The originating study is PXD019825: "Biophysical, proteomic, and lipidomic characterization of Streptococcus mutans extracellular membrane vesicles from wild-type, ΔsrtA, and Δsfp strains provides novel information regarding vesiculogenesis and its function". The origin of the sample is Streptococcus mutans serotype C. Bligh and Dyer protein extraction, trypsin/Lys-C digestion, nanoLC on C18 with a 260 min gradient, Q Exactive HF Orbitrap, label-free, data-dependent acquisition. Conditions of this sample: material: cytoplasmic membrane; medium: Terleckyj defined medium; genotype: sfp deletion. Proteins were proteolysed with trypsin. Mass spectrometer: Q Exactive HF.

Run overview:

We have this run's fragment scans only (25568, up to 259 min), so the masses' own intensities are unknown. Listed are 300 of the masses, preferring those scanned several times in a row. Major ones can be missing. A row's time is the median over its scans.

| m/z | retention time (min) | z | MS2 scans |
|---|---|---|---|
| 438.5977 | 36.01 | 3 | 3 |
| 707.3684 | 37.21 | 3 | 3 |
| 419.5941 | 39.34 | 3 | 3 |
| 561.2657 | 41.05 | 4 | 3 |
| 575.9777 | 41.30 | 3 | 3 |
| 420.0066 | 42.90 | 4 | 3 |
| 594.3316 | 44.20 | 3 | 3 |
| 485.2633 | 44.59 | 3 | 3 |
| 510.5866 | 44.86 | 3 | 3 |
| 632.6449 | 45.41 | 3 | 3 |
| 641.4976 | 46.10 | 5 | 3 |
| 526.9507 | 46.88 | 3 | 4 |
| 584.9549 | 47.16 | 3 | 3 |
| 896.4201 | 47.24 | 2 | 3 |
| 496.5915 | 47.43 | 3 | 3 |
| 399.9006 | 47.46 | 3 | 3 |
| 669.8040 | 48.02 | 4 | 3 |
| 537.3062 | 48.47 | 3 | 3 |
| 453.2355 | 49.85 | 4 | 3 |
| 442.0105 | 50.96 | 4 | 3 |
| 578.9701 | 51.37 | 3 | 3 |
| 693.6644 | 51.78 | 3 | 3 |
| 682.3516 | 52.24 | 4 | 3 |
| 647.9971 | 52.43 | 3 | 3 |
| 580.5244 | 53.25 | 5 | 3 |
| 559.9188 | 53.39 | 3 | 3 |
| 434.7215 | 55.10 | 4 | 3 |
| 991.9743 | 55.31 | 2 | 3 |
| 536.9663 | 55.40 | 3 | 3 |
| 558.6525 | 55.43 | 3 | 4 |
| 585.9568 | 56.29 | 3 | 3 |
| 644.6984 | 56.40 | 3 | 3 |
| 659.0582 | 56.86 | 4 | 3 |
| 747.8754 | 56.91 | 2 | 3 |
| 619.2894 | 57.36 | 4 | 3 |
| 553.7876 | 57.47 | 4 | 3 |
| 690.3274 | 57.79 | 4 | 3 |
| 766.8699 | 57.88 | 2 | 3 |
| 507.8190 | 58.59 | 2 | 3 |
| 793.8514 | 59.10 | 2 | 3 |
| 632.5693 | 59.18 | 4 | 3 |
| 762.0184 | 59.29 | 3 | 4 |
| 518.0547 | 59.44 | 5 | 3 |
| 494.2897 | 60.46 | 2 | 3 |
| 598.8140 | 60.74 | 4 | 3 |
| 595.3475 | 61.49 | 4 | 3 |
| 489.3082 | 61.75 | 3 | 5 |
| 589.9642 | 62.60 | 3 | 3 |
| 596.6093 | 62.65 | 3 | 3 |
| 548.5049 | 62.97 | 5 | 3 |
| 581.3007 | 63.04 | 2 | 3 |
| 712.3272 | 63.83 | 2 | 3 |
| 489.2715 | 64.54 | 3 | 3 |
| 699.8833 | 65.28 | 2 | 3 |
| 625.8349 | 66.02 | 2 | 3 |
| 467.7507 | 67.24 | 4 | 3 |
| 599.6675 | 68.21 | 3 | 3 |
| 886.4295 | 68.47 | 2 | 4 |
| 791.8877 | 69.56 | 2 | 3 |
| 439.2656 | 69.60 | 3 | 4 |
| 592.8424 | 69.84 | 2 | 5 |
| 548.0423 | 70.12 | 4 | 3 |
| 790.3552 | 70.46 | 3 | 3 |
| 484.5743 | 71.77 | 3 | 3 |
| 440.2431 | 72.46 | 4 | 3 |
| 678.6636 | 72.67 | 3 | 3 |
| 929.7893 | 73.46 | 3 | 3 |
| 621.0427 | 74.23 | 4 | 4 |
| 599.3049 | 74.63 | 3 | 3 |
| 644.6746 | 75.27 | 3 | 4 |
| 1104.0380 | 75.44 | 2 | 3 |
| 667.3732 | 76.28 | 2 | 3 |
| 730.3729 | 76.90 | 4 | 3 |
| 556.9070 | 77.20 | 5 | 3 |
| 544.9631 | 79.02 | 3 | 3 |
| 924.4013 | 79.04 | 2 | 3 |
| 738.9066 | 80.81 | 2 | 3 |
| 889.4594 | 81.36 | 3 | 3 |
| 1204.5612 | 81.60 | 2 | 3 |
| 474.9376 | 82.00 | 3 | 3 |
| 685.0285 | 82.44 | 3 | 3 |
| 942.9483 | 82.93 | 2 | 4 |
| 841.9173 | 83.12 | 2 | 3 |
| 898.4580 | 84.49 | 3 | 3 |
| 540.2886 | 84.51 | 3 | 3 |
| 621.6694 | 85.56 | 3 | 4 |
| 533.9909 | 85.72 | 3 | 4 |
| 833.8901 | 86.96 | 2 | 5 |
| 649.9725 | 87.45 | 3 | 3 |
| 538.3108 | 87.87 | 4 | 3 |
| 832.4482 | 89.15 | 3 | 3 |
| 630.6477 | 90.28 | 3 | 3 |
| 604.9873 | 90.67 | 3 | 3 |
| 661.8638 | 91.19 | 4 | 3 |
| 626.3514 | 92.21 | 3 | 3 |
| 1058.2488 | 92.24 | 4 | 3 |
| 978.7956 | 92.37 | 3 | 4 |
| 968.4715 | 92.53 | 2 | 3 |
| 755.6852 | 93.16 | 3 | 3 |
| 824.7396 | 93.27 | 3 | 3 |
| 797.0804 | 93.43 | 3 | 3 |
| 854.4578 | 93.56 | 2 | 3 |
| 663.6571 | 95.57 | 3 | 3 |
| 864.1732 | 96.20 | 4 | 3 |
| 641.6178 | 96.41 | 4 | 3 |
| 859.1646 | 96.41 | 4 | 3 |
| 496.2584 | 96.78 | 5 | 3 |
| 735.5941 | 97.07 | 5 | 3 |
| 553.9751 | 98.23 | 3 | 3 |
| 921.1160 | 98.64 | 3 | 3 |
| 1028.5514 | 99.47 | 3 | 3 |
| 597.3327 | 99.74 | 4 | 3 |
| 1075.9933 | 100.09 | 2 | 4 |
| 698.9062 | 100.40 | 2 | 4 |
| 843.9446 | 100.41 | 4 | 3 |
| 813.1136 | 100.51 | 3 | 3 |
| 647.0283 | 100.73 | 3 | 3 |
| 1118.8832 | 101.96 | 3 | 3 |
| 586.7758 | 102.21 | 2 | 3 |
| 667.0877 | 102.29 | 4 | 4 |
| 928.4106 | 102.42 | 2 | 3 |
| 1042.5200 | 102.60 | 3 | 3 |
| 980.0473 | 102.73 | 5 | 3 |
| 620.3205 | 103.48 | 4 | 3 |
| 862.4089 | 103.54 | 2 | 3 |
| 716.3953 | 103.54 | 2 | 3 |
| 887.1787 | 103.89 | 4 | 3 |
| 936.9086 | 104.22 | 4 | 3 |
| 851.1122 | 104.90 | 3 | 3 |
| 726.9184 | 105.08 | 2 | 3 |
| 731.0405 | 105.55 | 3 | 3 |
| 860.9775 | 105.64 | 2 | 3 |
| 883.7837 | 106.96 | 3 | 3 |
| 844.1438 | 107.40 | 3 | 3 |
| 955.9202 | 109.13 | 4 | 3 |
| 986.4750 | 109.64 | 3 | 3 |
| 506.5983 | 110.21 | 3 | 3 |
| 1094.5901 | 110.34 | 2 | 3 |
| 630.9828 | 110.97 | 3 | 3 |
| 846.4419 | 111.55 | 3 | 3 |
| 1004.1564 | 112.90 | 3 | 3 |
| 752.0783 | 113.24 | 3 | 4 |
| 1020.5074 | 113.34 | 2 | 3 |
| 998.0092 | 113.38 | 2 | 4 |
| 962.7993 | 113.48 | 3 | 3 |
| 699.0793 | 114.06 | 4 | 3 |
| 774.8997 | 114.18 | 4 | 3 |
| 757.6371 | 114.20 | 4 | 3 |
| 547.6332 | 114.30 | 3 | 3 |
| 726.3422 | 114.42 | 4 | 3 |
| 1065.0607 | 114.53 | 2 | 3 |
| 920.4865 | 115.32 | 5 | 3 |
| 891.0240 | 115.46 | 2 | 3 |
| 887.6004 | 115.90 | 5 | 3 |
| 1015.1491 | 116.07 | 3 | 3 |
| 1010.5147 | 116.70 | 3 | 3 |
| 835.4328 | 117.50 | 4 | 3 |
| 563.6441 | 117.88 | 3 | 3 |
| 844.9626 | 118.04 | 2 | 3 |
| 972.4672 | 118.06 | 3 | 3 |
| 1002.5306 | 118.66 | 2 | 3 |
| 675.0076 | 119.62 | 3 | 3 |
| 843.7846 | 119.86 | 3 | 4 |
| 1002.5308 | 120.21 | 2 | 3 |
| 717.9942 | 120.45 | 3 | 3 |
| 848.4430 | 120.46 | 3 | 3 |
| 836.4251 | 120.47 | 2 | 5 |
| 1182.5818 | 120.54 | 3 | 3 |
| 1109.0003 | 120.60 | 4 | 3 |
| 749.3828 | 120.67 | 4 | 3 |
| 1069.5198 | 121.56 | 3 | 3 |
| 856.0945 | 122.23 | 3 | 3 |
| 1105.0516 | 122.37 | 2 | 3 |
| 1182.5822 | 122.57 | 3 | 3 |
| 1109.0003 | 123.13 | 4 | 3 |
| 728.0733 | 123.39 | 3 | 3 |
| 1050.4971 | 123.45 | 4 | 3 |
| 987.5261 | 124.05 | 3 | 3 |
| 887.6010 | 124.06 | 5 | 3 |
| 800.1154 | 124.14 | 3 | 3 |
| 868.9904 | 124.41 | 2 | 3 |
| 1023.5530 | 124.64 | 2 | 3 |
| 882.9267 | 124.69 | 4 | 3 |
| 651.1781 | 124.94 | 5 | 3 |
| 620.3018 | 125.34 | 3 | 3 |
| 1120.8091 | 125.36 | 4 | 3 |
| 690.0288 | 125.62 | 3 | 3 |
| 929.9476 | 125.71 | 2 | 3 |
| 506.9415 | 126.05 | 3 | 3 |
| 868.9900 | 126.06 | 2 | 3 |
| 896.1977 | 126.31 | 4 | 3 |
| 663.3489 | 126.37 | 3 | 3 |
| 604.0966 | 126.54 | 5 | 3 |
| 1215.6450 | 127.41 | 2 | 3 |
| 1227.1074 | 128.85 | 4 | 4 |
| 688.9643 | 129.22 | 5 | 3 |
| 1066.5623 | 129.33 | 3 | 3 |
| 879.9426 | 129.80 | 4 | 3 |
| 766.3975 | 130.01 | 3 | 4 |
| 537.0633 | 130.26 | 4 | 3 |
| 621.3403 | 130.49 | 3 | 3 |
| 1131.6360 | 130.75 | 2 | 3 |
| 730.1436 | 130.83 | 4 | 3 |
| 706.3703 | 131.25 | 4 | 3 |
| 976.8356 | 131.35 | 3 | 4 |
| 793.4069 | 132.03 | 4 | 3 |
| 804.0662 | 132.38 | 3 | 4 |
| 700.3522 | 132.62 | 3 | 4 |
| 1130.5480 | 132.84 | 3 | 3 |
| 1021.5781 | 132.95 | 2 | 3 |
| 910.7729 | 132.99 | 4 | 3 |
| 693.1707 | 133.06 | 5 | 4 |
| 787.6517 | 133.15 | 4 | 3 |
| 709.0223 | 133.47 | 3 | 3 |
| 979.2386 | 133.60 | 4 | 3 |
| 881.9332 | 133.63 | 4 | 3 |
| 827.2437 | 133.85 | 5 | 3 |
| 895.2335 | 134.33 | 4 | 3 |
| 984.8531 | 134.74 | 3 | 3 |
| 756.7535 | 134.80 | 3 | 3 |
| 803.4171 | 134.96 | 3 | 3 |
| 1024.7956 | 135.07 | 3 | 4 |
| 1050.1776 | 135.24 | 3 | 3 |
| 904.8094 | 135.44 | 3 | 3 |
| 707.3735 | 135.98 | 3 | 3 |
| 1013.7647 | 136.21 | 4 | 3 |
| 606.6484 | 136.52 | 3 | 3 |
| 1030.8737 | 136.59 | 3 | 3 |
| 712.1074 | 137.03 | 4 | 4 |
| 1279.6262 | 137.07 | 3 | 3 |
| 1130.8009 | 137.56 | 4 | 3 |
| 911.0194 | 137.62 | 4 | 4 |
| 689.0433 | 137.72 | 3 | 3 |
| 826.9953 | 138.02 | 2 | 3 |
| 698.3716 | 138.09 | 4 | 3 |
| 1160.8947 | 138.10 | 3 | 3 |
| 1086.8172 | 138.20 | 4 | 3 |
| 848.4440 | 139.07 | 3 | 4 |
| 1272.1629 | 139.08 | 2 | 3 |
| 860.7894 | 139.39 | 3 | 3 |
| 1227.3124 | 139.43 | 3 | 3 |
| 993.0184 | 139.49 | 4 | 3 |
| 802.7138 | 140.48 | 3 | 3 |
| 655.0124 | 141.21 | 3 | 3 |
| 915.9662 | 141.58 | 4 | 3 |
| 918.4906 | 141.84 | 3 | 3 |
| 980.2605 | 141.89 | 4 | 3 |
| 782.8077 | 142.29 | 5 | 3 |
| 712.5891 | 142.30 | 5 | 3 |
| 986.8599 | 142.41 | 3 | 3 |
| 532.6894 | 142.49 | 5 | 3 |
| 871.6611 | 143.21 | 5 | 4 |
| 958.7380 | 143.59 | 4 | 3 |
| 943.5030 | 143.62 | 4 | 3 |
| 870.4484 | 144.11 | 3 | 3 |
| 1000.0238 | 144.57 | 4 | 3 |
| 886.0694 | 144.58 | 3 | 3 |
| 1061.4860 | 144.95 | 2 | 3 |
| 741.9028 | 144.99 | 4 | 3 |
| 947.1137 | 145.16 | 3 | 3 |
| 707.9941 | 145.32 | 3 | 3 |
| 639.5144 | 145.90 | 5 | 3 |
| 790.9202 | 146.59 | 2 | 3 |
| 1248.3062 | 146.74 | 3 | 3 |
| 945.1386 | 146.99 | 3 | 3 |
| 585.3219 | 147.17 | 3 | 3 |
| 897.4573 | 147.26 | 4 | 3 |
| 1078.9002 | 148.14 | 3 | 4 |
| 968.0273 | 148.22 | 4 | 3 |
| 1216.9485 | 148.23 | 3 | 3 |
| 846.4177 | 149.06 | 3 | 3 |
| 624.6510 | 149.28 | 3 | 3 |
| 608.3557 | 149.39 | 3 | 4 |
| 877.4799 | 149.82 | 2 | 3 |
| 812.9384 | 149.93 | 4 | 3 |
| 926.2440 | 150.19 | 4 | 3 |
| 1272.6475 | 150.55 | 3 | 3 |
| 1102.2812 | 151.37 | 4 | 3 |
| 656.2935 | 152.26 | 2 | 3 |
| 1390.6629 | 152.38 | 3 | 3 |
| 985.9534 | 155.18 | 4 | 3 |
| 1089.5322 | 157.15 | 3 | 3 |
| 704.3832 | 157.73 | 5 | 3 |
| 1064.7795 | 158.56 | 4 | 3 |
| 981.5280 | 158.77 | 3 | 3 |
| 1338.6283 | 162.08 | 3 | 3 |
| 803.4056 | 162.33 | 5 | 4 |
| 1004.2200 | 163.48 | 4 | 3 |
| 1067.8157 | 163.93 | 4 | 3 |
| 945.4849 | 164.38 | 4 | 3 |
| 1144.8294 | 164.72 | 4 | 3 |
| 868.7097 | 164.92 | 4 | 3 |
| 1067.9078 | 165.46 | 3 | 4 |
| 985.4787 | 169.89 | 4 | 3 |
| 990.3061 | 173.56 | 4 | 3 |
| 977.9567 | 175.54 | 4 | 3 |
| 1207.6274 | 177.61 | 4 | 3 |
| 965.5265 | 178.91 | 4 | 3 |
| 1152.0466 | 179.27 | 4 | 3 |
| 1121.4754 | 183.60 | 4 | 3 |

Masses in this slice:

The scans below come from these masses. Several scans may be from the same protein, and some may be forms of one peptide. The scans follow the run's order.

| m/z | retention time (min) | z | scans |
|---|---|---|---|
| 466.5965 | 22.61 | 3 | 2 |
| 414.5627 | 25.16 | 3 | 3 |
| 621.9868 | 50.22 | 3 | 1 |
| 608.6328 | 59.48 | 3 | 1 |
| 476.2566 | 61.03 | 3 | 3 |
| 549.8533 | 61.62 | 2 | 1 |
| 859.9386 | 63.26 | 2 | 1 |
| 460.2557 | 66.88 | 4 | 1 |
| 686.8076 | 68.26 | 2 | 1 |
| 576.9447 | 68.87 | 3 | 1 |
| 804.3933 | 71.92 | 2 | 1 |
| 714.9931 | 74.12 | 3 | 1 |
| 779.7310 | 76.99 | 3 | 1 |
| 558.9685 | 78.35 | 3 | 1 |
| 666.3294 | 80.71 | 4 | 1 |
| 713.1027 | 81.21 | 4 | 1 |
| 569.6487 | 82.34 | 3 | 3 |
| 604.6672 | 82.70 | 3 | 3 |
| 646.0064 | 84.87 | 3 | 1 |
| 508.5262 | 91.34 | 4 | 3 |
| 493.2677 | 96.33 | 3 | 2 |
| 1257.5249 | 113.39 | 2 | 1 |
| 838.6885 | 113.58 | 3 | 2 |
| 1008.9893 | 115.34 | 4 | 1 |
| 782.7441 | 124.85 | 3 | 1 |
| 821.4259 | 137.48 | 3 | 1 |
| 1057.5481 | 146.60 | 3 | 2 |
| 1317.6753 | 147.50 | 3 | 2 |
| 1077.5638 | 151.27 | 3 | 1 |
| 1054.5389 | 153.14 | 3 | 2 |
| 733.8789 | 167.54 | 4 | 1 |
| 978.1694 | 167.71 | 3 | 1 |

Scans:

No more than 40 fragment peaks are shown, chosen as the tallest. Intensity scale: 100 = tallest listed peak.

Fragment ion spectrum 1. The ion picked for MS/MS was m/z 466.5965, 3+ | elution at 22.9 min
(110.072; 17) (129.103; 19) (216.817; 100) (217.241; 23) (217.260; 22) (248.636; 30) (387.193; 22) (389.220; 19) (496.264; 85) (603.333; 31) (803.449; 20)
Peak labels: 110.07 -> imm H, 129.10 -> y1-18, 248.64 -> b4^2+, 387.19 -> y3-18, 389.22 -> b7-18^2+, 496.26 -> b4, 603.33 -> y5, 803.45 -> y7
Ranked matches:
- RTTHVTVVVEEK	90%
Protein: Large ribosomal subunit protein uL22 (rplV, Q8DS19)

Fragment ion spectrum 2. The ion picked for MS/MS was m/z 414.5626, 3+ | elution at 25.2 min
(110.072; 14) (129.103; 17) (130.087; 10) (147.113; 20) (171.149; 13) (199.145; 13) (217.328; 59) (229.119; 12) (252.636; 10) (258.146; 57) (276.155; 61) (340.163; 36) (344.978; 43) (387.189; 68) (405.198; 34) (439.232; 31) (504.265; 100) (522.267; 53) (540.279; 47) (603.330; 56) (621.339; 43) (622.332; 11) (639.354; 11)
Peak labels: 110.07 -> imm H, 129.10 -> y1-18, 130.09 -> y1-17, 147.11 -> y1, 171.15 -> internal VV-28, 199.15 -> internal VV, 229.12 -> internal VE, 252.64 -> y4^2+, 258.15 -> y2-18, 276.16 -> y2, 340.16 -> b3, 387.19 -> y3-18, 405.20 -> y3, 439.23 -> b4, 504.27 -> y4, 522.27 -> b5-18, 540.28 -> b5, 603.33 -> y5, 621.34 -> b6-18, 639.35 -> b6
Ranked matches:
- TTHVTVVVEEK	99%
Protein: Large ribosomal subunit protein uL22 (rplV, Q8DS19)

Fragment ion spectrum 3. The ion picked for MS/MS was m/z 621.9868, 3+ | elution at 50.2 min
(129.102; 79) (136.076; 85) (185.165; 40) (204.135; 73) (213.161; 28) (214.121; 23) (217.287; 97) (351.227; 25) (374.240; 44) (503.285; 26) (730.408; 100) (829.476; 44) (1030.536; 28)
Peak labels: 129.10 -> y1-18, 136.08 -> imm Y, 204.14 -> y2, 214.12 -> internal VN, 374.24 -> y4, 503.29 -> y5, 730.41 -> y7, 829.48 -> y8
Ranked matches:
- VTQKN(+0.98)GNYEVNIEGLGK	75%
- VTQKNGN(+0.98)YEVNIEGLGK	10%
Protein: DUF2207 domain-containing protein (IGS65_006605, A0AAX1K1E8)

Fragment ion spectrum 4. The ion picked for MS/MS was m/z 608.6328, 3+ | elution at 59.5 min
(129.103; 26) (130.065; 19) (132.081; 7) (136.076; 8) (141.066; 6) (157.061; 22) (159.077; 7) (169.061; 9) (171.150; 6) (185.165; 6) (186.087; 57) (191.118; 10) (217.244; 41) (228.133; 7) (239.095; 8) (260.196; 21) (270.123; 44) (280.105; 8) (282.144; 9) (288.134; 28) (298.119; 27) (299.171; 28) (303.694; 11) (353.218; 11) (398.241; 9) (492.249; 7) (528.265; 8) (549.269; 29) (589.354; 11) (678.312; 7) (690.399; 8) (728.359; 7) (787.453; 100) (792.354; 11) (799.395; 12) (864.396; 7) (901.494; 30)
Peak labels: 129.10 -> y1-18, 169.06 -> b2-17, 186.09 -> b2, 282.14 -> b3-17, 299.17 -> b3, 398.24 -> b4, 492.25 -> y4, 549.27 -> y5, 678.31 -> y6, 728.36 -> y7-64, 792.35 -> y7, 799.40 -> y8-64
Ranked matches:
- ANLVVSETFANEGPTM(+15.99)K	90%
Protein: Large ribosomal subunit protein uL22 (rplV, Q8DS19)

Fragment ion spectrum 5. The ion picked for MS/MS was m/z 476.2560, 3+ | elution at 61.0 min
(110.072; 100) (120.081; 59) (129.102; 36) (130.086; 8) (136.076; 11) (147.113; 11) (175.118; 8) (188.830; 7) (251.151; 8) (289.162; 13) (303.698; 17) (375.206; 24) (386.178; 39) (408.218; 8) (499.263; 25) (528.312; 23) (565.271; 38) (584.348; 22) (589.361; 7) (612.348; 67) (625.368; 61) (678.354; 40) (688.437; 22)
Peak labels: 110.07 -> imm H, 120.08 -> imm F, 175.12 -> y1, 251.15 -> internal LH, 289.16 -> y2, 375.21 -> b7^2+, 386.18 -> b4, 408.22 -> y6^2+, 499.26 -> b5, 565.27 -> y4, 584.35 -> a6, 612.35 -> b6, 678.35 -> y5
Ranked matches:
- RGGDILHLFENR	99%
Protein: DUF2207 domain-containing protein (IGS65_006605, A0AAX1K1E8)

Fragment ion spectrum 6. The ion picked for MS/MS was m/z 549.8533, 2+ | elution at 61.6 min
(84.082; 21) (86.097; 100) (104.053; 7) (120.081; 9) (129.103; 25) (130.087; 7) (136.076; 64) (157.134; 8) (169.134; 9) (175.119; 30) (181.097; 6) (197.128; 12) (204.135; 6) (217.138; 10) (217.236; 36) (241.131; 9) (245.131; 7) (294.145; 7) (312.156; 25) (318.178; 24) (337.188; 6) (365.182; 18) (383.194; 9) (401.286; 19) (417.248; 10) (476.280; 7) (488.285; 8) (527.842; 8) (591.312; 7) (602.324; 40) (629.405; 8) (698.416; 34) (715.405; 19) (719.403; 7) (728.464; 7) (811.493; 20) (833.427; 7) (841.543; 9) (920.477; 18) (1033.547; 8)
Peak labels: 86.10 -> imm L/I, 175.12 -> y1, 241.13 -> b2-17, 401.29 -> y3, 629.41 -> y5, 698.42 -> b6, 728.46 -> y6, 811.49 -> b7, 841.54 -> y7
Ranked matches:
- TRLVLDLIR	99%
Protein: Large ribosomal subunit protein uL22 (rplV, Q8DS19)

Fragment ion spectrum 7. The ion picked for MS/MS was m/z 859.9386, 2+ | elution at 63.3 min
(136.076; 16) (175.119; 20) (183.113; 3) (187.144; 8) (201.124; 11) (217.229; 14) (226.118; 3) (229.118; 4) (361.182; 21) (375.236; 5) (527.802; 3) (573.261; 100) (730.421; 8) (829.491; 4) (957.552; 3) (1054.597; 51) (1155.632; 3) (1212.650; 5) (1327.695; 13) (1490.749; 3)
Peak labels: nothing assigned
Ranked matches: unknown

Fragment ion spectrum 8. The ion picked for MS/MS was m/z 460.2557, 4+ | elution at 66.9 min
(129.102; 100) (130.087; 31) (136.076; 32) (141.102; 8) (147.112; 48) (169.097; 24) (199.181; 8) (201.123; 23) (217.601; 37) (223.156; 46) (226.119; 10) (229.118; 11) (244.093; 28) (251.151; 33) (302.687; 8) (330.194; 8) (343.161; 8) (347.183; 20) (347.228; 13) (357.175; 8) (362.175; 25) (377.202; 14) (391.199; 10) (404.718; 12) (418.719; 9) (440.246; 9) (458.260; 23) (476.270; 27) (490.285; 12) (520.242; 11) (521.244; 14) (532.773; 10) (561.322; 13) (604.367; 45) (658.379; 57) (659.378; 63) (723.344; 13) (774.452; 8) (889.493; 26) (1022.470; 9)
Peak labels: 129.10 -> y1-18, 130.09 -> y1-17, 147.11 -> y1, 201.12 -> internal SL, 223.16 -> a2, 229.12 -> internal DI, 251.15 -> b2, 302.69 -> y5^2+, 347.18 -> b3-18, 347.23 -> y3, 362.18 -> b6^2+, 418.72 -> b7^2+, 458.26 -> y4-18, 476.27 -> y4, 532.77 -> b9^2+, 604.37 -> y5, 723.34 -> b6, 889.49 -> y8
Ranked matches:
- HINKDDIIDAVKESLK	99%
Protein: Transcription termination/antitermination protein NusA (nusA, A0AAX1K075)
Apparently also in the isolation window: YLNEVVPALTEK, 3+, precursor 459.25. Ions: 377.20 -> y3, 391.20 -> b3, 490.29 -> y4, 520.24 -> b4, 561.32 -> y5, 658.38 -> y6

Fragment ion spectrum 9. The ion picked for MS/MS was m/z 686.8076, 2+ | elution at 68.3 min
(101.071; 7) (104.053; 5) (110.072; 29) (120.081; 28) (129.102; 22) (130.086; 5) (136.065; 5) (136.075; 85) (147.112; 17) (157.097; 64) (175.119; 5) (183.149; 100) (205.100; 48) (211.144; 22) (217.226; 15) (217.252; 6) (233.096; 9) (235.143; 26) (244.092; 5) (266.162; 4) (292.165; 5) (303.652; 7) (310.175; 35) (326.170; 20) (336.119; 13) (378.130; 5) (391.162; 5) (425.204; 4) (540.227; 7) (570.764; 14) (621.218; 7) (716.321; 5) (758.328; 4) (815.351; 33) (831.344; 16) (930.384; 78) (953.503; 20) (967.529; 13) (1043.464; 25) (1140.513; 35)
Peak labels: 104.05 -> imm M, 120.08 -> imm F, 129.10 -> y1-18, 130.09 -> y1-17, 136.08 -> imm Y, 147.11 -> y1, 183.15 -> internal PI-28, 205.10 -> a2, 211.14 -> internal PI, 233.10 -> b2, 244.09 -> internal DGA, 292.17 -> y2-18, 310.18 -> y2, 326.17 -> internal PID, 378.13 -> internal FDD, 391.16 -> internal DGAF, 425.20 -> y3, 540.23 -> y4, 570.76 -> y10^2+, 758.33 -> y6, 815.35 -> y7, 930.38 -> y8, 1043.46 -> y9, 1140.51 -> y10
Ranked matches:
- TMPIDGAFDDYK	99%
Protein: DUF2207 domain-containing protein (IGS65_006605, A0AAX1K1E8)

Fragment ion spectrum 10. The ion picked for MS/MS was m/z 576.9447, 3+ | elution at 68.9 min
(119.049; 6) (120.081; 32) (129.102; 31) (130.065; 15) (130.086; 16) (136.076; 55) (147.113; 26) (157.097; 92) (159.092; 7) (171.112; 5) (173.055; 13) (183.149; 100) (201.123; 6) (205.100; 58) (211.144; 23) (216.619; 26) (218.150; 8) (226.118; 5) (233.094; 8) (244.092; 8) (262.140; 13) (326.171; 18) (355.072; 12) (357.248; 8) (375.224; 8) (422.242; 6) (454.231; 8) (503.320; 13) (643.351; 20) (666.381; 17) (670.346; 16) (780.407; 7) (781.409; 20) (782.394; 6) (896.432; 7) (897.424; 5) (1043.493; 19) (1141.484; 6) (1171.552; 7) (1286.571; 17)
Against scan 9, the neutral mass is about 356.21 Da heavier. The peaks in common include that scan's b2 and y1. Moved by the same mass: scan 9's y2 to 666.38 (y5 here), y3 to 781.41 (y6 here), y4 to 896.43 (y7 here), y7 to 1171.55 (y10 here), y8 to 1286.57 (y11 here).
Peak labels: 120.08 -> imm F, 129.10 -> y1-18, 130.09 -> y1-17, 136.08 -> imm Y, 147.11 -> y1, 173.06 -> internal DG, 183.15 -> internal PI-28, 205.10 -> a2, 211.14 -> internal PI, 233.09 -> b2, 244.09 -> internal DGA, 262.14 -> y2, 326.17 -> internal PID, 375.22 -> y3, 454.23 -> internal PIDGA, 503.32 -> y4, 666.38 -> y5, 781.41 -> y6, 896.43 -> y7, 1043.49 -> y8, 1171.55 -> y10, 1286.57 -> y11
Ranked matches:
- TMPIDGAFDDYKIDK	99%
Protein: DUF2207 domain-containing protein (IGS65_006605, A0AAX1K1E8)

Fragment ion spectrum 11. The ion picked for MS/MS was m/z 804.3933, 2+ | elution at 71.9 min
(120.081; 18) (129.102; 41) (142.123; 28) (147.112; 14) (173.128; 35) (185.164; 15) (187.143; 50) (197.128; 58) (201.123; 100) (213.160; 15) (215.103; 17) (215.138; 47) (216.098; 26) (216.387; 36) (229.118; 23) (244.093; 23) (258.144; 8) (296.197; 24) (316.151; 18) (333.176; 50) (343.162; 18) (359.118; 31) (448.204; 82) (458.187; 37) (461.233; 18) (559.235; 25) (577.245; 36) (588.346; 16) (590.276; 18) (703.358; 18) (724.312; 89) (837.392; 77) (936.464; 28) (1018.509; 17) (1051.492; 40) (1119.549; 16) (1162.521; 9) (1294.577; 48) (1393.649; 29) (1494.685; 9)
Peak labels: 129.10 -> y1-18, 147.11 -> y1, 187.14 -> a2, 197.13 -> b2-18, 215.14 -> b2, 258.14 -> y2-18, 1393.65 -> y13, 1494.69 -> y14
Ranked matches:
- ITEAM(+15.99)DATELGALEK	60%
Protein: MarR family transcriptional regulator (IGS65_000065, A0AAX1K2A3), if the peptide is right

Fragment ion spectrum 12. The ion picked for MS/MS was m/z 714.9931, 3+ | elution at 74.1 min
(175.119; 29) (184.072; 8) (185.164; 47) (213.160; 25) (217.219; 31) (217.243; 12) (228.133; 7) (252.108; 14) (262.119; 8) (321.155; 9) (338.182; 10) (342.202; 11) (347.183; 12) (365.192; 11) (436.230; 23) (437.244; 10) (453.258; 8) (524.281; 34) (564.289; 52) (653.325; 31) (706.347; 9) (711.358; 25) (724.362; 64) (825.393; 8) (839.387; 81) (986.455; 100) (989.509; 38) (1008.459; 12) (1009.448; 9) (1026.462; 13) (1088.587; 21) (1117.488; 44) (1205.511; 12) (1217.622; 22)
Peak labels: 175.12 -> y1, 228.13 -> internal NL, 252.11 -> b2, 262.12 -> internal FN, 321.16 -> y2-17, 338.18 -> y2, 347.18 -> b3-18, 365.19 -> b3, 436.23 -> b4, 437.24 -> y3, 524.28 -> y4, 564.29 -> b5, 653.33 -> y5, 706.35 -> y6-18, 711.36 -> b6, 724.36 -> y6, 825.39 -> b7, 839.39 -> y7, 986.46 -> y8, 1008.46 -> b9-18, 1009.45 -> b9-17, 1026.46 -> b9, 1117.49 -> y9
Ranked matches:
- HNLAQFNNSMFDAESVYR	99%
Protein: Histidine phosphatase family protein (IGS65_004545, A0AAX1K4N7)
Apparently also in the isolation window: VLEVSDDEIVAIK, 2+, precursor 715.39. Ions: 213.16 -> b2, 342.20 -> b3, 989.51 -> y9, 1088.59 -> y10, 1217.62 -> y11

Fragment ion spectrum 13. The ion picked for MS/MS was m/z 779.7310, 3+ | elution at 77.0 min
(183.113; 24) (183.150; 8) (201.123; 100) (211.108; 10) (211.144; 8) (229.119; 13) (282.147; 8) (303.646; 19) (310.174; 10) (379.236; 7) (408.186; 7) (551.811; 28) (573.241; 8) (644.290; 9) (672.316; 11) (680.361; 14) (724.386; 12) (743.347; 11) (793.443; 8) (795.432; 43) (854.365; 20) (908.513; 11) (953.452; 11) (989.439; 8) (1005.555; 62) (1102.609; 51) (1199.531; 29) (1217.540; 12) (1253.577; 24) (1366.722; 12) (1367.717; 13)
Peak labels: 183.15 -> internal PI-28, 201.12 -> a2, 211.11 -> b2-18, 211.14 -> internal PI, 229.12 -> b2, 282.15 -> b3-18, 310.17 -> y2, 379.24 -> internal PPIA, 551.81 -> y10^2+, 724.39 -> y6, 795.43 -> y7, 854.37 -> b8-18, 908.51 -> y8, 953.45 -> b9-18, 1005.56 -> y9, 1102.61 -> y10, 1217.54 -> b11-18, 1366.72 -> y12, 1367.72 -> y12 isotope
Ranked matches:
- EVASGYQHVYTPPIASVDLYK	90%
Protein: Threonine--tRNA ligase (thrS, Q8DT12)

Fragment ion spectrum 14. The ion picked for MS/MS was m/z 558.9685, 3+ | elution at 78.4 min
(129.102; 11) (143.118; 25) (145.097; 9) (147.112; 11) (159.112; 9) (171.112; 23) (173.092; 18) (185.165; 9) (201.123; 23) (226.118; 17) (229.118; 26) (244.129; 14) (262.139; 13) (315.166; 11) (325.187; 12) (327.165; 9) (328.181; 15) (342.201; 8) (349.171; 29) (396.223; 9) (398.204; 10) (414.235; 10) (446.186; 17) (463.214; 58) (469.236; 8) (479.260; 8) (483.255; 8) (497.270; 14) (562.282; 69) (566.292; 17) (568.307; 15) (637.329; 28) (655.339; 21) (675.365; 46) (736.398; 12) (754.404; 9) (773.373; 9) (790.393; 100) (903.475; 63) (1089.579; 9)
Peak labels: 129.10 -> y1-18, 143.12 -> a2, 145.10 -> internal AT-28, 147.11 -> y1, 171.11 -> b2, 173.09 -> internal AT, 201.12 -> internal LD-28, 229.12 -> internal LD, 244.13 -> y2-18, 262.14 -> y2, 315.17 -> internal ATAA, 325.19 -> b4-18, 342.20 -> internal LDI, 349.17 -> y3, 396.22 -> b5-18, 414.24 -> b5, 446.19 -> y4-17, 463.21 -> y4, 497.27 -> b6-18, 562.28 -> y5, 568.31 -> b7-18, 655.34 -> b8-18, 675.37 -> y6, 754.40 -> b9-18, 790.39 -> y7, 903.48 -> y8, 1089.58 -> y10
Ranked matches:
- VATAATASVLDIVNSDK	99%
Protein: Large ribosomal subunit protein uL4 (rplD, A0AAX1K1J5)

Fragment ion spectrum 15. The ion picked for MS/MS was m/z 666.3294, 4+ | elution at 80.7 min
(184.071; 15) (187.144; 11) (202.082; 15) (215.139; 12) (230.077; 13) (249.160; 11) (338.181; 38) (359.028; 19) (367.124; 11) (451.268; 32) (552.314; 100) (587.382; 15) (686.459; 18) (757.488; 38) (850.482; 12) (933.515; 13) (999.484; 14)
Peak labels: 187.14 -> internal LT-28, 202.08 -> a2, 215.14 -> internal LT, 230.08 -> b2, 338.18 -> y2, 451.27 -> y3, 552.31 -> y4, 850.48 -> y8
Ranked matches:
- NDPYKLELIEEHSEDAGGLTIYR	60%
Protein: Threonine--tRNA ligase (thrS, Q8DT12), if the peptide is right

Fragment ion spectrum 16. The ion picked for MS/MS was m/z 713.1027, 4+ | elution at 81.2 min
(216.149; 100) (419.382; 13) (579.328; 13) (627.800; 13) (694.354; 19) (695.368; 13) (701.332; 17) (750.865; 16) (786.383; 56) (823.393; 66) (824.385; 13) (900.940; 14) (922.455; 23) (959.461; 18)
Peak labels: 579.33 -> y4, 627.80 -> b11^2+, 694.35 -> y5, 701.33 -> b12^2+, 750.87 -> b13^2+, 786.38 -> b14^2+, 823.39 -> y6, 922.46 -> y7, 959.46 -> b8
Ranked matches:
- VREMTLNDGHTFVALDQVEDEFKR	90%
Protein: Threonine--tRNA ligase (thrS, Q8DT12)

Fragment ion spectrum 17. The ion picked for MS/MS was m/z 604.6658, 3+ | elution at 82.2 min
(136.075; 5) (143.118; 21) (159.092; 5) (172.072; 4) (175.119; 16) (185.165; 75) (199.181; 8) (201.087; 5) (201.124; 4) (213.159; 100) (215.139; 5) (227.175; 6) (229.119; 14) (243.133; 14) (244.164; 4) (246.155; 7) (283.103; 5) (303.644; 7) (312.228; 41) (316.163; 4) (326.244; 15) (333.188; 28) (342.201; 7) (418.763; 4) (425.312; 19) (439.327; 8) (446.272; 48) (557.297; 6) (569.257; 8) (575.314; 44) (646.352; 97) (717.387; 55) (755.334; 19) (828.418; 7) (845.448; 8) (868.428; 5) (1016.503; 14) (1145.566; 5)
Peak labels: 172.07 -> internal GN, 175.12 -> y1, 185.17 -> a2, 199.18 -> internal IL-28, 201.09 -> internal AE, 201.12 -> internal LS, 213.16 -> b2, 215.14 -> internal LE-28, 227.18 -> internal IL, 243.13 -> internal LE, 246.16 -> y2, 312.23 -> b3, 316.16 -> y3-17, 326.24 -> internal LVI, 333.19 -> y3, 425.31 -> b4, 439.33 -> internal LVIL, 446.27 -> y4, 575.31 -> y5, 646.35 -> y6, 717.39 -> y7, 828.42 -> y8-17, 845.45 -> y8, 1016.50 -> y10
Ranked matches:
- VLVILEEGNQAAELSAR	99%
Protein: Large ribosomal subunit protein uL4 (rplD, A0AAX1K1J5)

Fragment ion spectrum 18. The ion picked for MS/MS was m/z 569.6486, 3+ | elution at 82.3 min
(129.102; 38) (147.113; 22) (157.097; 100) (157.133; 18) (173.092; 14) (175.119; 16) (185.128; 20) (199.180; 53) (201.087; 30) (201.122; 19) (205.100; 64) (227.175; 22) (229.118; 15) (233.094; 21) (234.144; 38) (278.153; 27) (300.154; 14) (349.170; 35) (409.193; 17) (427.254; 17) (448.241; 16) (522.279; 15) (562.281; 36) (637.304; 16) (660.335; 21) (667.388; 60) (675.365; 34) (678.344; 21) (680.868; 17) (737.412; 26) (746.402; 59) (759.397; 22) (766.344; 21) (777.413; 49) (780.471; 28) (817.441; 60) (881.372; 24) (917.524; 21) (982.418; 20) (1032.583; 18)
Peak labels: 129.10 -> y1-18, 147.11 -> y1, 234.14 -> y2, 349.17 -> y3, 448.24 -> y4, 562.28 -> y5, 660.34 -> b6-18, 675.37 -> y6, 678.34 -> b6, 746.40 -> y7, 759.40 -> b7-18, 777.41 -> b7, 817.44 -> y8, 1032.58 -> b10
Ranked matches:
- TKEFATVLAALNVDSK	99%
Protein: Large ribosomal subunit protein uL4 (rplD, A0AAX1K1J5)
Apparently also in the isolation window: LIEAVAETDEDLMMK, 3+, precursor 569.94. Ions: 227.18 -> b2, 278.15 -> y2, 409.19 -> y3, 427.25 -> b4, 522.28 -> y4, 637.30 -> y5, 766.34 -> y6, 881.37 -> y7, 982.42 -> y8

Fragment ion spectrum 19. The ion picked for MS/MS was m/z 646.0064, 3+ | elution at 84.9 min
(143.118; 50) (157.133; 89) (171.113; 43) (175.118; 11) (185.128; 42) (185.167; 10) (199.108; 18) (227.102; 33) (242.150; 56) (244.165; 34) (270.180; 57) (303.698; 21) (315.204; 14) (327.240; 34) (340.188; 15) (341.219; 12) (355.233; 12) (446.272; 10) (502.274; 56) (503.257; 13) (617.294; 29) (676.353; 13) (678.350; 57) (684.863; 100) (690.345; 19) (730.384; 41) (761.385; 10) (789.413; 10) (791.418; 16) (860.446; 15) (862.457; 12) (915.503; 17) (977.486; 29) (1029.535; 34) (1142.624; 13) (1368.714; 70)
Peak labels: 143.12 -> a2, 171.11 -> b2, 244.17 -> y2, 270.18 -> internal VAV, 315.20 -> y3, 446.27 -> internal KFVA, 678.35 -> y6, 690.35 -> b6, 789.41 -> b7, 791.42 -> y7, 860.45 -> b8, 862.46 -> y8, 977.49 -> y9
Ranked matches:
- VADEKFVAVDALSFEAPK	99%
Protein: Large ribosomal subunit protein uL4 (rplD, A0AAX1K1J5)
Apparently also in the isolation window: AIGLVIPELNGKLDGAAQR, 3+, precursor 645.70. Ions: 175.12 -> y1, 185.13 -> b2, 242.15 -> b3, 355.23 -> b4, 502.27 -> y5, 730.38 -> y7, 915.50 -> y9, 1029.54 -> y10, 1142.62 -> y11, 1368.71 -> y13

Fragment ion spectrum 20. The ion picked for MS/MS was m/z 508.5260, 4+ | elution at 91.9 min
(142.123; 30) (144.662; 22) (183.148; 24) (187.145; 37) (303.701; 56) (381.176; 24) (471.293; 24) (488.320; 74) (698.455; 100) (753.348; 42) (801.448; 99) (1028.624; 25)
Peak labels: 381.18 -> internal PPAD, 471.29 -> y4-17, 488.32 -> y4, 698.46 -> y6, 753.35 -> b6
Ranked matches:
- HMHLFSPPADLSPLILSR	60%
Protein: DUF2207 domain-containing protein (IGS65_006605, A0AAX1K1E8), if the peptide is right

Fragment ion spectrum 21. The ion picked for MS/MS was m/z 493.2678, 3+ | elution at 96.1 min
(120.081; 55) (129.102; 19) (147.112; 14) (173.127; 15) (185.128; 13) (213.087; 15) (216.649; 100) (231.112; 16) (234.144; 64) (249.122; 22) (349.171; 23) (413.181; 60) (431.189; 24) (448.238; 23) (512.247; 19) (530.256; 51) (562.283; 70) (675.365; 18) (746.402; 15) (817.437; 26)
Compared with scan 18, the neutral mass is about 229.14 Da lighter. Shared peaks include that scan's y1, y2, y3, y4, y5, y6, y7 and y8.
Peak labels: 120.08 -> imm F, 129.10 -> y1-18, 147.11 -> y1, 185.13 -> internal LA, 234.14 -> y2, 249.12 -> a2, 349.17 -> y3, 431.19 -> b4-18, 448.24 -> y4, 530.26 -> b5-18, 562.28 -> y5, 675.37 -> y6, 746.40 -> y7, 817.44 -> y8
Ranked matches:
- EFATVLAALNVDSK	99%
Protein: Large ribosomal subunit protein uL4 (rplD, A0AAX1K1J5)

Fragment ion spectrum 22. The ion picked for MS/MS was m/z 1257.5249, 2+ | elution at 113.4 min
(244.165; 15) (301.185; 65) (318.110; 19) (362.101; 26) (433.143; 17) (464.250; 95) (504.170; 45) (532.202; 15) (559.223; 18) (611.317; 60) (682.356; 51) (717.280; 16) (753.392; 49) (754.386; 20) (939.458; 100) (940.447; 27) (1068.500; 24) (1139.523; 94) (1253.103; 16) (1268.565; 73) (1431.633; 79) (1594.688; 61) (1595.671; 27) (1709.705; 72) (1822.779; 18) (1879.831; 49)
Peak labels: 244.17 -> y2, 301.19 -> y3, 318.11 -> internal AMD, 362.10 -> internal MDD, 464.25 -> y4, 504.17 -> b5, 611.32 -> y5, 682.36 -> y6, 753.39 -> y7, 939.46 -> y9, 1068.50 -> y10, 1139.52 -> y11, 1268.57 -> y12, 1431.63 -> y13, 1594.69 -> y14, 1709.71 -> y15, 1879.83 -> y17
Ranked matches:
- AAMDDMGLDYYEAEGEAAFYGPK	99%
Protein: Threonine--tRNA ligase (thrS, Q8DT12)

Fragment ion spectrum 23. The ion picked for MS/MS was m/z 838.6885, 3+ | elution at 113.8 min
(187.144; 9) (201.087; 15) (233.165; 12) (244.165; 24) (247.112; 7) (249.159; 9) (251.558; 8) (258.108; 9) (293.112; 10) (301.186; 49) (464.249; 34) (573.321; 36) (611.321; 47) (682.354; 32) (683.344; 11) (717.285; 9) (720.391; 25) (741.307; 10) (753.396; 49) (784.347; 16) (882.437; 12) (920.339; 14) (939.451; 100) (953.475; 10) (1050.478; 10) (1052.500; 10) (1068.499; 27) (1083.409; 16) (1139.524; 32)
The same neutral mass as scan 22, in a different charge state and at about the same time. Recurring here: scan 22's y3, y4, y5, y6, y7, y9, y10 and y11.
Peak labels: 201.09 -> internal EA, 244.17 -> y2, 258.11 -> internal AEG, 293.11 -> internal YE, 301.19 -> y3, 464.25 -> y4, 611.32 -> y5, 682.35 -> y6, 753.40 -> y7, 882.44 -> y8, 920.34 -> b9, 939.45 -> y9, 1050.48 -> y10-18, 1068.50 -> y10, 1083.41 -> b10, 1139.52 -> y11
Ranked matches:
- AAMDDMGLDYYEAEGEAAFYGPK	99%
Protein: Threonine--tRNA ligase (thrS, Q8DT12)

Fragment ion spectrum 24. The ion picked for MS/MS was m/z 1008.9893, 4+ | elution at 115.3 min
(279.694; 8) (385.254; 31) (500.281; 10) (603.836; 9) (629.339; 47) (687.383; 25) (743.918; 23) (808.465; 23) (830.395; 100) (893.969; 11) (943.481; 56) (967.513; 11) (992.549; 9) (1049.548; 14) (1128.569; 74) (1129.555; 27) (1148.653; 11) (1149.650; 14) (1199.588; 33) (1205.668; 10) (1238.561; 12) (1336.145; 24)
Peak labels: 385.25 -> y3, 500.28 -> y4, 629.34 -> b5, 687.38 -> b13^2+, 743.92 -> b14^2+, 830.40 -> y7, 893.97 -> b17^2+, 943.48 -> y8, 967.51 -> b18^2+, 992.55 -> b8, 1128.57 -> y10, 1148.65 -> b10, 1149.65 -> b10 isotope, 1199.59 -> y11, 1205.67 -> b11
Ranked matches:
- RLFPDIHLGVGPAIQDGFYYDTDNEAGQISNEDLPR	90%
Protein: Threonine--tRNA ligase (thrS, Q8DT12)

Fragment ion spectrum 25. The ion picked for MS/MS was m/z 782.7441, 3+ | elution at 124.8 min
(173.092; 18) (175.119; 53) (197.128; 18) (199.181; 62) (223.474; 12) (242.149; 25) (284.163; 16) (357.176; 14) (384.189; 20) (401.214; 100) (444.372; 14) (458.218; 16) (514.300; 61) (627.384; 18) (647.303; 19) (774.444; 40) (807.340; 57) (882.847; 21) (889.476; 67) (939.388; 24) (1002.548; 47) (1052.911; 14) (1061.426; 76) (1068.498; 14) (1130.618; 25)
Peak labels: 173.09 -> b2, 175.12 -> y1, 242.15 -> internal IQ, 357.18 -> internal QLD, 384.19 -> y3-17, 401.21 -> y3, 514.30 -> y4, 627.38 -> y5, 774.44 -> y6, 889.48 -> y7, 1002.55 -> y8, 1130.62 -> y9
Ranked matches:
- TALGNDETLSTIQLDFLLPER	90%
Protein: Threonine--tRNA ligase (thrS, Q8DT12)

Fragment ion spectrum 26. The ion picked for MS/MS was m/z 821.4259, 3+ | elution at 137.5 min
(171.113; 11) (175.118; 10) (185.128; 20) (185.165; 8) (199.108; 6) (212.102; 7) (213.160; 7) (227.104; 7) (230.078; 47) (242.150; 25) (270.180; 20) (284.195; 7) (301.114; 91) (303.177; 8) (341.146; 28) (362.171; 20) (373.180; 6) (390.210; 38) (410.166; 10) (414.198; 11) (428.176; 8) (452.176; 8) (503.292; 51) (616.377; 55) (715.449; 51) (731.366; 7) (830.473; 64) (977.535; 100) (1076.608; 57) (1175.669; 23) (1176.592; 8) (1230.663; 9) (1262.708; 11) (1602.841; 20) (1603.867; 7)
Peak labels: 171.11 -> internal GI, 175.12 -> y1, 185.13 -> internal AI, 185.17 -> internal VI-28, 199.11 -> internal EP-28, 212.10 -> internal PN, 213.16 -> internal VI, 227.10 -> internal EP, 230.08 -> b2, 301.11 -> b3, 303.18 -> y2, 341.15 -> internal EPN, 362.17 -> internal VFD, 373.18 -> y3-17, 390.21 -> y3, 414.20 -> b4, 428.18 -> internal PNES, 503.29 -> y4, 616.38 -> y5, 715.45 -> y6, 731.37 -> b7, 830.47 -> y7, 977.54 -> y8, 1076.61 -> y9, 1175.67 -> y10, 1262.71 -> y11, 1602.84 -> y14
Ranked matches:
- NDAIFGIEPNESVVFDVIISQR	99%
Protein: Large ribosomal subunit protein uL4 (rplD, A0AAX1K1J5)

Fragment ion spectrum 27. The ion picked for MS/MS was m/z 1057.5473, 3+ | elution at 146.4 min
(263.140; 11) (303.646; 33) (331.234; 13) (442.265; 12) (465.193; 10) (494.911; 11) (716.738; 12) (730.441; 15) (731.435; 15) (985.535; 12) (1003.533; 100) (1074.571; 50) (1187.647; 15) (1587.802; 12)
Peak labels: 985.54 -> b9-18, 1003.53 -> b9, 1074.57 -> b10
Ranked matches:
- MIKITFPDGAVREFEIGTTTSEIAESISK	60%
- VYATYTQEQVDKIVAAMALAGSEASLQLAK via the M+1 peak	15%
Protein: Threonine--tRNA ligase (thrS, Q8DT12), if the peptide is right

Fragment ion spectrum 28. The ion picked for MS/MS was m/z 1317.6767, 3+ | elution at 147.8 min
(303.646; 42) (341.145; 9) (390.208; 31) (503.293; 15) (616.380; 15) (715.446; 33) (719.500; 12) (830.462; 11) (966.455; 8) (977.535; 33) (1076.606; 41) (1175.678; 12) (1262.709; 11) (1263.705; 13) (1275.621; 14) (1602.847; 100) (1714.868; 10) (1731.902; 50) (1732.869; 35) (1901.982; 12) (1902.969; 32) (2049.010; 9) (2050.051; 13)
Against scan 26, this peptide measures about 1488.75 Da heavier. The peaks in common include scan 26's y5, y6, y7, y8, y9, y10, y11 and y14. Shifted by that mass: that scan's b4 to 1902.97 (b18 here).
Peak labels: 341.15 -> internal EPN, 390.21 -> y3, 503.29 -> y4, 616.38 -> y5, 715.45 -> y6, 830.46 -> y7, 977.54 -> y8, 1076.61 -> y9, 1175.68 -> y10, 1262.71 -> y11, 1263.71 -> y11 isotope, 1275.62 -> b12, 1602.85 -> y14, 1714.87 -> y15-17, 1731.90 -> y15, 1901.98 -> y17, 1902.97 -> b18, 2050.05 -> b19
Ranked matches:
- LFDQTGKEAGEVTLNDAIFGIEPNESVVFDVIISQR	90%
Protein: Large ribosomal subunit protein uL4 (rplD, A0AAX1K1J5)

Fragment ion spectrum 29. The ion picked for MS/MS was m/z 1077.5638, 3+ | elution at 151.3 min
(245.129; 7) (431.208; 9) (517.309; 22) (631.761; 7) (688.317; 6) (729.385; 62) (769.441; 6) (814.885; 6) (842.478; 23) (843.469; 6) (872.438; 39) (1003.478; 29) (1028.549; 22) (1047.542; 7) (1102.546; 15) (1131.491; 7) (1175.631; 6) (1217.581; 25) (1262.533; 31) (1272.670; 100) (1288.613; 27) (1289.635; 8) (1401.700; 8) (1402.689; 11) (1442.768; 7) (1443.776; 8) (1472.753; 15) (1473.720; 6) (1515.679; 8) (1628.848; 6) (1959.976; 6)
Peak labels: 245.13 -> internal MI, 431.21 -> internal PFW, 517.31 -> y5, 729.39 -> y7, 769.44 -> b7, 842.48 -> y8, 1028.55 -> y9, 1047.54 -> b9, 1175.63 -> y10, 1272.67 -> y11, 1442.77 -> y13, 1443.78 -> y13 isotope
Ranked matches:
- LGKELDLFMISQEVGQGLPFWLPDGATIR	90%
Protein: Threonine--tRNA ligase (thrS, Q8DT12)
Apparently also in the isolation window: IPGQPSDYSEGMIASLLALADVMPTGYHAAR, 3+, precursor 1077.86. Ions: 872.44 -> y8, 1003.48 -> y9, 1102.55 -> y10, 1131.49 -> b11, 1262.53 -> b12, 1288.61 -> y12

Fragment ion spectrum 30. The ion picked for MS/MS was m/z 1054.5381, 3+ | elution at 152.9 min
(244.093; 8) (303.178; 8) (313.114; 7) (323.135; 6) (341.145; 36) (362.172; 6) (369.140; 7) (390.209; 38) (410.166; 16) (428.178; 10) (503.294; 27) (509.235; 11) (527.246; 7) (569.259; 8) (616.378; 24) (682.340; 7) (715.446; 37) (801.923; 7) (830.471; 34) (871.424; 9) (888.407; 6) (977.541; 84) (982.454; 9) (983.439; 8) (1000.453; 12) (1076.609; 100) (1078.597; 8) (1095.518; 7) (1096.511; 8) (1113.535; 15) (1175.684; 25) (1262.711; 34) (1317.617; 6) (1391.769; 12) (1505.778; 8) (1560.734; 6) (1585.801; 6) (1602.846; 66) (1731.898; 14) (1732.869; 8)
Relative to scan 26, the neutral mass is about 699.34 Da heavier. Recurring here: scan 26's y5, y6, y7, y8, y9, y10, y11 and y14. Moved by the same mass: that scan's b3 to 1000.45 (b10 here), b4 to 1113.54 (b11 here).
Peak labels: 244.09 -> internal NE, 303.18 -> y2, 323.14 -> internal EPN-18, 341.15 -> internal EPN, 362.17 -> internal VFD, 369.14 -> b4-18, 390.21 -> y3, 428.18 -> internal PNES, 503.29 -> y4, 527.25 -> internal PNESV, 569.26 -> b6-18, 616.38 -> y5, 682.34 -> b7-18, 715.45 -> y6, 801.92 -> y14^2+, 830.47 -> y7, 977.54 -> y8, 982.45 -> b10-18, 983.44 -> b10-17, 1000.45 -> b10, 1076.61 -> y9, 1096.51 -> b11-17, 1113.54 -> b11, 1175.68 -> y10, 1262.71 -> y11, 1602.85 -> y14, 1731.90 -> y15
Ranked matches:
- EAGEVTLNDAIFGIEPNESVVFDVIISQR	99%
Protein: Large ribosomal subunit protein uL4 (rplD, A0AAX1K1J5)

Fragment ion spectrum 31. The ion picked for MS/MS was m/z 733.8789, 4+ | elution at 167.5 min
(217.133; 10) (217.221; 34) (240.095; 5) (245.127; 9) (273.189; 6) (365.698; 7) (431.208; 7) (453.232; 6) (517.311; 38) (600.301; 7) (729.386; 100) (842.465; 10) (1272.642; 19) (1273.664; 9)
Against scan 29, this peptide measures about 298.18 Da lighter. The peaks in common include that scan's y5, y7 and y8.
Peak labels: 217.13 -> internal PF-28, 245.13 -> internal PF, 431.21 -> internal PFW, 453.23 -> b4-18, 517.31 -> y5, 600.30 -> b5-18, 729.39 -> y7, 842.47 -> y8
Ranked matches:
- ELDLFMISQEVGQGLPFWLPDGATIR	60%
Protein: Threonine--tRNA ligase (thrS, Q8DT12), if the peptide is right

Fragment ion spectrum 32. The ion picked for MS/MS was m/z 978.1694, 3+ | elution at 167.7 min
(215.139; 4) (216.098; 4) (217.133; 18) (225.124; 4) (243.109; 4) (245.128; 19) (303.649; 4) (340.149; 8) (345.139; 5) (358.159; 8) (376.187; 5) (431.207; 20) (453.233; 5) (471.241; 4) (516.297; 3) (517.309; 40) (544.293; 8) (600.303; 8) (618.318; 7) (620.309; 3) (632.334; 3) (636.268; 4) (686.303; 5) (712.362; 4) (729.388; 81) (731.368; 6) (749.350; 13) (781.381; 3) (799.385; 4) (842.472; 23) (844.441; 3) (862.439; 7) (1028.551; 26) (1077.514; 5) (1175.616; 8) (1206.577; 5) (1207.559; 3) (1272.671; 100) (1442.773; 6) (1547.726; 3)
Compared with scan 29, the neutral mass is about 298.18 Da lighter. Recurring here: scan 29's y5, y7, y8, y9, y10, y11 and y13. Shifted by that mass: scan 29's b9 to 749.35 (b6 here).
Peak labels: 215.14 -> a2, 216.10 -> internal SQ, 217.13 -> internal PF-28, 225.12 -> b2-18, 243.11 -> internal GQG, 245.13 -> internal PF, 340.15 -> b3-18, 345.14 -> internal SQE, 358.16 -> b3, 376.19 -> internal DLF, 431.21 -> internal PFW, 453.23 -> b4-18, 471.24 -> b4, 517.31 -> y5, 544.29 -> internal LPFW, 600.30 -> b5-18, 618.32 -> b5, 632.33 -> y6, 712.36 -> y7-17, 729.39 -> y7, 749.35 -> b6, 842.47 -> y8, 862.44 -> b7, 1028.55 -> y9, 1077.51 -> b9, 1175.62 -> y10, 1206.58 -> b10, 1272.67 -> y11, 1442.77 -> y13, 1547.73 -> b14
Ranked matches:
- ELDLFMISQEVGQGLPFWLPDGATIR	99%
Protein: Threonine--tRNA ligase (thrS, Q8DT12)

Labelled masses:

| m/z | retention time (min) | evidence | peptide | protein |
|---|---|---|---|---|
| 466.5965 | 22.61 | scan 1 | RTTHVTVVVEEK | rplV |
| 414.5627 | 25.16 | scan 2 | TTHVTVVVEEK | rplV |
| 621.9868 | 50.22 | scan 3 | VTQKN(+0.98)GNYEVNIEGLGK (uncertain) | DUF2207 domain-containing protein (A0AAX1K1E8) |
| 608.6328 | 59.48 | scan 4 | ANLVVSETFANEGPTM(+15.99)K | rplV |
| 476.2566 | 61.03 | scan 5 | RGGDILHLFENR | DUF2207 domain-containing protein (A0AAX1K1E8) |
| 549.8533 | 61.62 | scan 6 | TRLVLDLIR | rplV |
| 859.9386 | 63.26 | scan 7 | no label | - |
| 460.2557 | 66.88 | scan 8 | HINKDDIIDAVKESLK | nusA |
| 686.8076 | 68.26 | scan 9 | TMPIDGAFDDYK | DUF2207 domain-containing protein (A0AAX1K1E8) |
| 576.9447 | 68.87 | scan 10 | TMPIDGAFDDYKIDK | DUF2207 domain-containing protein (A0AAX1K1E8) |
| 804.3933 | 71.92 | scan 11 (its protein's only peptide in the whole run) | ITEAM(+15.99)DATELGALEK (uncertain) | MarR family transcriptional regulator (A0AAX1K2A3), if the peptide is right (rests on one peptide) |
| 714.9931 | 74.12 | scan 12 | HNLAQFNNSMFDAESVYR | Histidine phosphatase family protein (A0AAX1K4N7) |
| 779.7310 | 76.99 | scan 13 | EVASGYQHVYTPPIASVDLYK | thrS |
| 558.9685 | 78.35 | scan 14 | VATAATASVLDIVNSDK | rplD |
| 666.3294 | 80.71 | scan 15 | NDPYKLELIEEHSEDAGGLTIYR (uncertain) | thrS, if the peptide is right |
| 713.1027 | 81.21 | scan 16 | VREMTLNDGHTFVALDQVEDEFKR | thrS |
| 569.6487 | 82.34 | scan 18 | TKEFATVLAALNVDSK | rplD |
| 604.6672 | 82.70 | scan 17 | VLVILEEGNQAAELSAR | rplD |
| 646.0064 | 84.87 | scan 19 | VADEKFVAVDALSFEAPK | rplD |
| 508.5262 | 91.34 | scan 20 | HMHLFSPPADLSPLILSR (uncertain) | DUF2207 domain-containing protein (A0AAX1K1E8), if the peptide is right |
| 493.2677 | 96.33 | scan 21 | EFATVLAALNVDSK | rplD |
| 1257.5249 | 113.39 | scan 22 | AAMDDMGLDYYEAEGEAAFYGPK | thrS |
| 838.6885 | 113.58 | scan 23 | AAMDDMGLDYYEAEGEAAFYGPK | thrS |
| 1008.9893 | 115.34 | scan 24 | RLFPDIHLGVGPAIQDGFYYDTDNEAGQISNEDLPR | thrS |
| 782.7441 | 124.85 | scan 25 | TALGNDETLSTIQLDFLLPER | thrS |
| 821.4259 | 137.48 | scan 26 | NDAIFGIEPNESVVFDVIISQR | rplD |
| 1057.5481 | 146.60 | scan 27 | MIKITFPDGAVREFEIGTTTSEIAESISK (uncertain) | thrS, if the peptide is right |
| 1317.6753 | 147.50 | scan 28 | LFDQTGKEAGEVTLNDAIFGIEPNESVVFDVIISQR | rplD |
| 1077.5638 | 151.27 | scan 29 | LGKELDLFMISQEVGQGLPFWLPDGATIR | thrS |
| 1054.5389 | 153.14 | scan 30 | EAGEVTLNDAIFGIEPNESVVFDVIISQR | rplD |
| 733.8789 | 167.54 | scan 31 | ELDLFMISQEVGQGLPFWLPDGATIR (uncertain) | thrS, if the peptide is right |
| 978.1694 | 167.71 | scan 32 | ELDLFMISQEVGQGLPFWLPDGATIR | thrS |

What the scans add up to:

- Scans 1, 2, 4 and 6: 4 peptides of Large ribosomal subunit protein uL22 (rplV, Q8DS19). These scans cover residues 21-29, 71-87 and 103-114 of its 114 residues.
- Scans 3, 5, 9 and 10: 4 peptides of DUF2207 domain-containing protein (IGS65_006605, A0AAX1K1E8). These scans cover residues 189-205, 379-393 and 407-418 of its 633 residues. Scan 20 may belong here too.
- Scans 13, 16, 22, 23, 24, 25, 29 and 32: 7 peptides of Threonine--tRNA ligase (thrS, Q8DT12). These scans cover residues 85-120, 246-274, 285-305, 378-401, 449-471 and 478-498 of its 649 residues. Scans 15, 27 and 31 may belong here too.
- Scans 14, 17, 18, 19, 21, 26, 28 and 30: 8 peptides of Large ribosomal subunit protein uL4 (rplD, A0AAX1K1J5). These scans cover residues 6-41, 118-168 and 175-191 of its 207 residues.